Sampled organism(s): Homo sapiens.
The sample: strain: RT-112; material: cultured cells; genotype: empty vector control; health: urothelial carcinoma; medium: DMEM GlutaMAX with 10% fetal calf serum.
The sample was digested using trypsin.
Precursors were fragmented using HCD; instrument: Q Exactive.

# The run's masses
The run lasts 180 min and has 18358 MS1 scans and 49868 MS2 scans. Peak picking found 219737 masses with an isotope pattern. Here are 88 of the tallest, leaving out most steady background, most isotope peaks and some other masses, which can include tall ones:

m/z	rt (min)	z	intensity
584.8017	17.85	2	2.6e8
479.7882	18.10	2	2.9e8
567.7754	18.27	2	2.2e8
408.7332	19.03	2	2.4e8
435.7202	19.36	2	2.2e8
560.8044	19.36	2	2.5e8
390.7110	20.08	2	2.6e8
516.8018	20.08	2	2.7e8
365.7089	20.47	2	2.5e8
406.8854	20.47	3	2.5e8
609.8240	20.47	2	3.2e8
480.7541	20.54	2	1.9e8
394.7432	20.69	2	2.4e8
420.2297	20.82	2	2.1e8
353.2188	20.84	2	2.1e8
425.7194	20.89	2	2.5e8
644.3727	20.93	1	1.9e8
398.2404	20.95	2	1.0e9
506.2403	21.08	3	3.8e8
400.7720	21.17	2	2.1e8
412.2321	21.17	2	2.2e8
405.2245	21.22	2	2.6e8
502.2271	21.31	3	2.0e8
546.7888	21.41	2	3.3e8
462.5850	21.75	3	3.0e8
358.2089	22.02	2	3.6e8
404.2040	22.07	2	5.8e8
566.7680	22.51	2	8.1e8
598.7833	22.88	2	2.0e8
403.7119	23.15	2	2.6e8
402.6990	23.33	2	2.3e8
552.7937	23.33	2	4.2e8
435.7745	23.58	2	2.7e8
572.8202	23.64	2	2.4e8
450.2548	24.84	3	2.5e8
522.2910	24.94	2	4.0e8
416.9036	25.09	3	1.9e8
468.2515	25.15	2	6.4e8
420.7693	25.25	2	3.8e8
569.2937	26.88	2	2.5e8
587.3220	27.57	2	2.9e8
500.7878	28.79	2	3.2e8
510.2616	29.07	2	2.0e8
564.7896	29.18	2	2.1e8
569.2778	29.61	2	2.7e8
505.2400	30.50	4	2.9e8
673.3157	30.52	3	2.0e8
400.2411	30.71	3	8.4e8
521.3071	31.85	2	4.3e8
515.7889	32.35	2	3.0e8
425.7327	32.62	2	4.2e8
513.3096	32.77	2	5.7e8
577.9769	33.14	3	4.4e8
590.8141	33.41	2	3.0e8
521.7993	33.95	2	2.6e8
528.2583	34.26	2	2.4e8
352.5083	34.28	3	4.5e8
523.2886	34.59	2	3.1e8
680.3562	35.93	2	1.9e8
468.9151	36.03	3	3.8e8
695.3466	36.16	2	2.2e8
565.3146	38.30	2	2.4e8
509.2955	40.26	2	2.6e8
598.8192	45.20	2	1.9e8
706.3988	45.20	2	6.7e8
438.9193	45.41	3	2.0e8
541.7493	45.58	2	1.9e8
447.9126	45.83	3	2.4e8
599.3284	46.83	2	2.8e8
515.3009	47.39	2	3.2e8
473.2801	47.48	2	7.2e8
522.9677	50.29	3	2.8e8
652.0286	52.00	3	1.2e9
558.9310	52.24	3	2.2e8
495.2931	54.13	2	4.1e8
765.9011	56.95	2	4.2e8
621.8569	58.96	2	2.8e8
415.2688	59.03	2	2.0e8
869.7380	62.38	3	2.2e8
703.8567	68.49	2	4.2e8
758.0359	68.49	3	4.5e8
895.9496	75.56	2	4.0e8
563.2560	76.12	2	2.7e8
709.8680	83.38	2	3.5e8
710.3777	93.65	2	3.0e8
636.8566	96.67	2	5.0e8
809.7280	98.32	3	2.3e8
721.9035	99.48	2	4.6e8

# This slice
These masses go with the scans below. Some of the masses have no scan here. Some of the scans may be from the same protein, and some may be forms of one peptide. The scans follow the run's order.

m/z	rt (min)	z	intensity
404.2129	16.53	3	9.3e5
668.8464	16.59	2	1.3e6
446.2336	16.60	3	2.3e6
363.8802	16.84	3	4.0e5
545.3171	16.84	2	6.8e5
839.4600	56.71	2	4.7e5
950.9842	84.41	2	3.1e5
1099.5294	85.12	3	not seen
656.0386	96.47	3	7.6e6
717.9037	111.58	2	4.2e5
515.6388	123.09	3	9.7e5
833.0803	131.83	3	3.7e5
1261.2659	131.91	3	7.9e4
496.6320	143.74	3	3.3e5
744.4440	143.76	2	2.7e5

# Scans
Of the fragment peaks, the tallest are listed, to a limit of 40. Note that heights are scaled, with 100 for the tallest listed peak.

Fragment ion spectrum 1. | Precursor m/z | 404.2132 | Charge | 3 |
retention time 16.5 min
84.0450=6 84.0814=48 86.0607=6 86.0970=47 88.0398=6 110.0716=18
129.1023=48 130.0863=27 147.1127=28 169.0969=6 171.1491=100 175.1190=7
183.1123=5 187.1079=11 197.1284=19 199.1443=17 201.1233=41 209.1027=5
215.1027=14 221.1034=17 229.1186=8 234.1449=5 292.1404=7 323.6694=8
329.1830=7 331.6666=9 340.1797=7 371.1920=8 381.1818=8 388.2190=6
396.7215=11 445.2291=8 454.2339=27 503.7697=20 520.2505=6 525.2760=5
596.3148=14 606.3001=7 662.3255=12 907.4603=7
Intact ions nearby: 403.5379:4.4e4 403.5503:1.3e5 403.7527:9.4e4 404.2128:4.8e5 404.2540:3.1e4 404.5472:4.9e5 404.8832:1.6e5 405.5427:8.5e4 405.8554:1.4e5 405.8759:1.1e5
Candidate: RFSISLAC[Carbamidomethyl]EK, probability 90%
Source protein: DNA polymerase theta (POLQ, O75417)
What each peak is: 147.1127 y1, 907.4603 y8, 454.2339 y8²⁺, 388.2190 b7²⁺, 129.1023 y1-H2O, 130.0863 y1-NH3, 445.2291 y8-H2O²⁺, 84.0450 Imm-E-H2O, 84.0814 Imm-K-NH3, 86.0970 Imm-L/I

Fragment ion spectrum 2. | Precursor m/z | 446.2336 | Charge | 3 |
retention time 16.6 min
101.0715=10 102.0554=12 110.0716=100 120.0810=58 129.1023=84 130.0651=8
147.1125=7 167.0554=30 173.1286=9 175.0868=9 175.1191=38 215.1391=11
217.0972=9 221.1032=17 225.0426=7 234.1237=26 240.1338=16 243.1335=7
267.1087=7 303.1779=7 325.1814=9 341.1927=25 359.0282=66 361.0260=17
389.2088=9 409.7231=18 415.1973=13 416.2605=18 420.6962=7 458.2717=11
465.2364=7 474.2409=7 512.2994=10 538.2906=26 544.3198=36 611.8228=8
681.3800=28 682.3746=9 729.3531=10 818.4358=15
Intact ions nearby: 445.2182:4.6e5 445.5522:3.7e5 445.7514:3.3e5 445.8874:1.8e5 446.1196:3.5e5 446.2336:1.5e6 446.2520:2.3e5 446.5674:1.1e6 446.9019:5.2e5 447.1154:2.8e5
Candidate: NFKEHHQLQR, probability 99%
Source protein: Dehydrogenase/reductase SDR family member 2, mitochondrial (DHRS2, Q13268)
What each peak is: 175.1191 y1, 303.1779 y2, 416.2605 y3, 544.3198 y4, 681.3800 y5, 341.1927 y5²⁺, 818.4358 y6, 409.7231 y6²⁺, 474.2409 y7²⁺, 538.2906 y8²⁺, 611.8228 y9²⁺, 465.2364 y7-H2O²⁺, 234.1237 a2, 267.1087 int EH, 101.0715 Imm-Q, 102.0554 Imm-E, 110.0716 Imm-H, 120.0810 Imm-F

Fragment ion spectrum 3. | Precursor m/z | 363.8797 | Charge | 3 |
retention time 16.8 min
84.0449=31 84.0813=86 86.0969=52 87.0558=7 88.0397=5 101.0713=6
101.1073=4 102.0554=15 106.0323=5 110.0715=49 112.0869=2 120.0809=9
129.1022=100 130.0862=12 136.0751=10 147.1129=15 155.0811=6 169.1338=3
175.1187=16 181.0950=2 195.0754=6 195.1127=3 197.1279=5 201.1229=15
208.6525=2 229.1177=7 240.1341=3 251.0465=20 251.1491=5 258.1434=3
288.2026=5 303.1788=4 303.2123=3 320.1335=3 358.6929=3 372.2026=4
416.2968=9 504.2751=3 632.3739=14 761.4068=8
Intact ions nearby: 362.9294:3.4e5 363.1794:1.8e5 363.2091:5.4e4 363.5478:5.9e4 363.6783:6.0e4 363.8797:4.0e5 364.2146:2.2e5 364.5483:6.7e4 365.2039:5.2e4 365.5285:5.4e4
Candidate: TKVESEIRK, probability 95%
Source protein: Golgin subfamily B member 1 (GOLGB1, Q14789)
What each peak is: 147.1129 y1, 303.2123 y2, 416.2968 y3, 208.6525 y3²⁺, 632.3739 y5, 761.4068 y6, 129.1022 y1-H2O, 130.0862 y1-NH3, 372.2026 y6-H2O²⁺, 84.0449 Imm-E-H2O, 84.0813 Imm-K-NH3, 86.0969 Imm-L/I, 101.1073 Imm-K, 102.0554 Imm-E, 112.0869 Imm-R-NH3

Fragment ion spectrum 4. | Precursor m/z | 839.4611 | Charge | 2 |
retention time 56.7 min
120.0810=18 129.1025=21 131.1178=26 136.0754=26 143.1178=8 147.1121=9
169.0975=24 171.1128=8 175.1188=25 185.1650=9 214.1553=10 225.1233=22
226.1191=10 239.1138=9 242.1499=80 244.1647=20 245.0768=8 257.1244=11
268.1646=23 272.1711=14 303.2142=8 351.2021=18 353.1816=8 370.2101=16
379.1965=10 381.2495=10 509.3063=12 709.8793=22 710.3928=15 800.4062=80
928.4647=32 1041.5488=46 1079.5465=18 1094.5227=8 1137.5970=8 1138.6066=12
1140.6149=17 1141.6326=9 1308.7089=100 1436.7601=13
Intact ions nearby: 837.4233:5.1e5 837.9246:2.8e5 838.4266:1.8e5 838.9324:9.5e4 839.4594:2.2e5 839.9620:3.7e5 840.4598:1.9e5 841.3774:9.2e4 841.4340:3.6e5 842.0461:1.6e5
Candidate: LQQPAVLQPLASC[Carbamidomethyl]PR, probability 99%
Source protein: Geranylgeranyl transferase type-2 subunit alpha (RABGGTA, Q92696)
What each peak is: 175.1188 y1, 272.1711 y2, 800.4062 y7, 928.4647 y8, 1041.5488 y9, 1140.6149 y10, 1308.7089 y12, 1436.7601 y13, 242.1499 b2, 370.2101 b3, 709.8793 y13-H2O²⁺, 225.1233 b2-NH3, 353.1816 b3-NH3, 214.1553 a2, 143.1178 int AV-CO, 169.0975 int PA, 171.1128 int AV, 226.1191 int QP, 257.1244 int QQ, 268.1646 int PAV, 381.2495 int PAVL, 509.3063 int PAVLQ

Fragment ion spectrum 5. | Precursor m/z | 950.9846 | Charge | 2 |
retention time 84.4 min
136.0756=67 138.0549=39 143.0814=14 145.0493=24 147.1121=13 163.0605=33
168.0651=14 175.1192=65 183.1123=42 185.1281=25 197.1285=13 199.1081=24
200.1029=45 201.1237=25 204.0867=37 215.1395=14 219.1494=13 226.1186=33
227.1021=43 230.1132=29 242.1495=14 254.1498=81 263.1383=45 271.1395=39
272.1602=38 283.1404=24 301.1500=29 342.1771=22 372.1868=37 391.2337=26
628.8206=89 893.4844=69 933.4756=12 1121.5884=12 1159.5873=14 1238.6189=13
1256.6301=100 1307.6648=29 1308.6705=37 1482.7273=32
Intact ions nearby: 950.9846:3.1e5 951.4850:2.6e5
Candidate: LSAFPEPPEDGTLLSEAK, probability 90%
Source protein: Centrosomal protein of 131 kDa (CEP131, Q9UPN4)
What each peak is: 147.1121 y1, 933.4756 y9, 1159.5873 y11, 1256.6301 y12, 628.8206 y12²⁺, 1482.7273 y14, 201.1237 b2, 272.1602 b3, 1238.6189 y12-H2O, 183.1123 b2-H2O, 254.1498 b3-H2O

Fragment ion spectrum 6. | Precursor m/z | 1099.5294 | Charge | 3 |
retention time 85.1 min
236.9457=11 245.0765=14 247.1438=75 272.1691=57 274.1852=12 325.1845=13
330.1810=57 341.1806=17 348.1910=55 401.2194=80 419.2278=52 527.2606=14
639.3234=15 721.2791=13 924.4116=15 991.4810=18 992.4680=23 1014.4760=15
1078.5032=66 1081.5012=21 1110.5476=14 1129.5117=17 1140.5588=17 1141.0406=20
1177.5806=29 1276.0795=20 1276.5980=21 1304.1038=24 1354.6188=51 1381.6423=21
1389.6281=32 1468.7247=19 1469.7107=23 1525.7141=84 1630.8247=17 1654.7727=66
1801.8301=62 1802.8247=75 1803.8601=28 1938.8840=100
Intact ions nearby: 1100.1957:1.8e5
Candidate: FVTAVATGGPDN[Deamidated]QVHFEGYQVSNQC[Carbamidomethyl]MALVR, probability 60% or FVTAVATGGPDNQVHFEGYQVSNQC[Carbamidomethyl]MALVR selected as M+1, probability 25% or FVTAVATGGPDNQ[Deamidated]VHFEGYQVSNQC[Carbamidomethyl]MALVR, probability 5%
Source protein: Nuclear protein localization protein 4 homolog (NPLOC4, Q8TAT6)
What each peak is for the leading candidate: 274.1852 y2, 991.4810 y8, 1078.5032 y9, 1177.5806 y10, 1468.7247 y12, 1525.7141 y13, 1654.7727 y14, 1801.8301 y15, 1938.8840 y16, 1141.0406 y19²⁺, 1304.1038 y23²⁺, 247.1438 b2, 348.1910 b3, 419.2278 b4, 1354.6188 b25²⁺, 1381.6423 y25-NH3²⁺, 330.1810 b3-H2O, 401.2194 b4-H2O, 1802.8247 y15+i

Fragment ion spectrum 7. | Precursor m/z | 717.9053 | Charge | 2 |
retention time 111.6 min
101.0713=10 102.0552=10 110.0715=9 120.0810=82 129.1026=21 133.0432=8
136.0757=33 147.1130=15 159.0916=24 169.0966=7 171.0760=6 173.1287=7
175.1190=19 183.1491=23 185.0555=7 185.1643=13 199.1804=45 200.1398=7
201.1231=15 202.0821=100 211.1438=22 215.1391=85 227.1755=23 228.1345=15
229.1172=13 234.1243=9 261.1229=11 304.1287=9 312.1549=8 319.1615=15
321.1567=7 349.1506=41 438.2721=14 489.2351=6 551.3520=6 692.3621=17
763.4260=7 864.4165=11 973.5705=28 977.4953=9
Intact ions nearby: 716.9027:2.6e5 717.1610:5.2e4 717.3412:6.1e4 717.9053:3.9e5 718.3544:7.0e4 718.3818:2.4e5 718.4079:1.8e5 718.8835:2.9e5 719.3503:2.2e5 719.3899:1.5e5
Candidate: SNFLPLLNIEFK, probability 90%
Source protein: DENN domain-containing protein 4C (DENND4C, Q5VZ89)
What each peak is: 147.1130 y1, 973.5705 y8, 202.0821 b2, 349.1506 b3, 129.1026 y1-H2O, 185.0555 b2-NH3, 321.1567 a3, 438.2721 int PLLN, 551.3520 int PLLNI, 102.0552 Imm-E, 120.0810 Imm-F

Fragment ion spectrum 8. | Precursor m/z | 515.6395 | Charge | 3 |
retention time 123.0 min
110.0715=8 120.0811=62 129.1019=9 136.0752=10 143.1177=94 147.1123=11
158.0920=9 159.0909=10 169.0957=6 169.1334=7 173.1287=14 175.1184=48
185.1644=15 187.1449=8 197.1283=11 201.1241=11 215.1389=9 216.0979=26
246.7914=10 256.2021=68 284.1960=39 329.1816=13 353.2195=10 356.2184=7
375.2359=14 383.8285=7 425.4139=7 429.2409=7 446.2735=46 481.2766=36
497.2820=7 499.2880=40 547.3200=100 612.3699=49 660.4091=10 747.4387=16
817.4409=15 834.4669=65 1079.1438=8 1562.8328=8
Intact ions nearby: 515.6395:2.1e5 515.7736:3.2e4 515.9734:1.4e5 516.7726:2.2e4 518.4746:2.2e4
Candidate: [Carbamidomethyl]-LISQIVSSITASLR, probability 75%
Source protein: Tubulin alpha-1B chain (TUBA1B, P68363) (or a close relative), if the peptide is right
What each peak is: 175.1184 y1, 375.2359 y3, 446.2735 y4, 547.3200 y5, 660.4091 y6, 747.4387 y7, 834.4669 y8, 284.1960 b2, 499.2880 b4, 612.3699 b5, 158.0920 y1-NH3, 429.2409 y4-NH3, 817.4409 y8-NH3, 353.2195 b3-H2O, 481.2766 b4-H2O, 143.1177 a1, 256.2021 a2, 173.1287 int IS-CO, 187.1449 int IT-CO, 197.1283 int IT-H2O, 201.1241 int IS, 215.1389 int IT, 216.0979 int SQ, 329.1816 int ISQ

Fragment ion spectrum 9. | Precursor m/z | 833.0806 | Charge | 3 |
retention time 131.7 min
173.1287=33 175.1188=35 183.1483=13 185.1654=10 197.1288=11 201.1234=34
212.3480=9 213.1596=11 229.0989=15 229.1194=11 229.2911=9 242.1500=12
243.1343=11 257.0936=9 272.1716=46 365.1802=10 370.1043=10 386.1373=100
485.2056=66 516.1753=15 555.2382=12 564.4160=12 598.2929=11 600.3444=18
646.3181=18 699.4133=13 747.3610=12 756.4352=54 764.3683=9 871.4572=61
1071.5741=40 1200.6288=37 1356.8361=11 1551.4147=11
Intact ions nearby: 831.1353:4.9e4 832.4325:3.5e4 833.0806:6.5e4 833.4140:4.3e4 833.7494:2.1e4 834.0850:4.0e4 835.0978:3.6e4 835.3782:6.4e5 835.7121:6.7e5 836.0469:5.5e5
Candidate: C[Pyro-carbamidomethyl]LEVLQASDNAIESLDGVTNLPR, probability 75%
Source protein: Geranylgeranyl transferase type-2 subunit alpha (RABGGTA, Q92696), if the peptide is right
What each peak is: 175.1188 y1, 272.1716 y2, 600.3444 y5, 699.4133 y6, 756.4352 y7, 871.4572 y8, 1071.5741 y10, 1200.6288 y11, 257.0936 b2, 386.1373 b3, 485.2056 b4, 598.2929 b5, 229.0989 a2, 173.1287 int SL-CO, 185.1654 int VL-CO, 201.1234 int SL, 213.1596 int VL, 229.1194 int EV, 242.1500 int LQ, 243.1343 int LE

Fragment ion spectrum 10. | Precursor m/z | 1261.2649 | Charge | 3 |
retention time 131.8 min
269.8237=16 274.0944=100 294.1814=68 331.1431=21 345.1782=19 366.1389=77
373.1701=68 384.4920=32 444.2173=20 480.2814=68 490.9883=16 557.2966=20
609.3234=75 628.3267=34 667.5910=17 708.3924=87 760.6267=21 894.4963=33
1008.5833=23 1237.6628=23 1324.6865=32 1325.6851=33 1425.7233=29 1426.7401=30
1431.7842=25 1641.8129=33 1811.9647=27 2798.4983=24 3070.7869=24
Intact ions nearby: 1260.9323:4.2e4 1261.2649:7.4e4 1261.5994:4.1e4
Candidate: GSEVIAAGMVVNDWC[Carbamidomethyl]AFC[Carbamidomethyl]GLDTTSTELSVVESVFK selected as M+3, probability 85%
Source protein: Eukaryotic translation initiation factor 6 (EIF6, P56537)
What each peak is: 294.1814 y2, 480.2814 y4, 609.3234 y5, 708.3924 y6, 894.4963 y8, 1237.6628 y11, 1324.6865 y12, 1425.7233 y13, 1641.8129 y15, 373.1701 b4, 557.2966 b6, 628.3267 b7, 345.1782 a4, 331.1431 int C[Carbamidomethyl]GL, 1325.6851 y12+i

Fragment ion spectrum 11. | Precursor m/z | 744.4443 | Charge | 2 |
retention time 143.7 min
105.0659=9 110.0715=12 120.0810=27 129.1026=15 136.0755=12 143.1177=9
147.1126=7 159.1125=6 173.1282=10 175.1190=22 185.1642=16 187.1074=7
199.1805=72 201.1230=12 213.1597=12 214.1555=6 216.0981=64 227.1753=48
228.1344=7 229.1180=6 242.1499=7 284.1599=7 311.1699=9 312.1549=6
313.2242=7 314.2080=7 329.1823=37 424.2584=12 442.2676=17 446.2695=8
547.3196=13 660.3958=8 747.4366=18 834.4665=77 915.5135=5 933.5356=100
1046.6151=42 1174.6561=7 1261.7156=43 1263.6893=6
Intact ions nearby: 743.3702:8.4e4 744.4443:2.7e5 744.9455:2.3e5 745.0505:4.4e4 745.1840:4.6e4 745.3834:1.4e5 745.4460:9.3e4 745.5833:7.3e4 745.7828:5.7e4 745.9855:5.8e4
Candidate: LISQIVSSITASLR, probability 99%
Source protein: Tubulin alpha-1B chain (TUBA1B, P68363) (or a close relative)
What each peak is: 175.1190 y1, 446.2695 y4, 547.3196 y5, 660.3958 y6, 747.4366 y7, 834.4665 y8, 933.5356 y9, 1046.6151 y10, 1261.7156 y12, 227.1753 b2, 314.2080 b3, 442.2676 b4, 915.5135 y9-H2O, 424.2584 b4-H2O, 199.1805 a2, 159.1125 int VS-CO, 173.1282 int IS-CO, 185.1642 int IV-CO, 187.1074 int VS, 201.1230 int IS, 213.1597 int IV, 214.1555 int QI-CO, 216.0981 int SQ, 242.1499 int QI, 311.1699 int ISQ-H2O, 329.1823 int ISQ

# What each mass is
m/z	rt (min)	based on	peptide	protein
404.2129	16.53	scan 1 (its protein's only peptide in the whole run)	RFSISLAC[Carbamidomethyl]EK	POLQ (rests on one peptide)
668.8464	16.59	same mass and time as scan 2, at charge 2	NFKEHHQLQR	DHRS2
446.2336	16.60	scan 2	NFKEHHQLQR	DHRS2
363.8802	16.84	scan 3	TKVESEIRK	GOLGB1
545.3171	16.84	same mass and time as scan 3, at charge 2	TKVESEIRK	GOLGB1
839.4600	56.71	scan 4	LQQPAVLQPLASC[Carbamidomethyl]PR	RABGGTA
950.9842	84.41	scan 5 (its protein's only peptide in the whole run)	LSAFPEPPEDGTLLSEAK	CEP131 (rests on one peptide)
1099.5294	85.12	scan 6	FVTAVATGGPDN[Deamidated]QVHFEGYQVSNQC[Carbamidomethyl]MALVR (modification uncertain)	NPLOC4
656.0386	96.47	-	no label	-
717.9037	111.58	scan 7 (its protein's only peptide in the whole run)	SNFLPLLNIEFK	DENND4C (rests on one peptide)
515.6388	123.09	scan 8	[Carbamidomethyl]-LISQIVSSITASLR (uncertain)	TUBA1B (or a close relative), if the peptide is right
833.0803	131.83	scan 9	C[Pyro-carbamidomethyl]LEVLQASDNAIESLDGVTNLPR (uncertain)	RABGGTA, if the peptide is right
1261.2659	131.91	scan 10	GSEVIAAGMVVNDWC[Carbamidomethyl]AFC[Carbamidomethyl]GLDTTSTELSVVESVFK selected as M+3	EIF6
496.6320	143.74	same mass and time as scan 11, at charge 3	LISQIVSSITASLR	TUBA1B (or a close relative)
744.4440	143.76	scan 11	LISQIVSSITASLR	TUBA1B (or a close relative)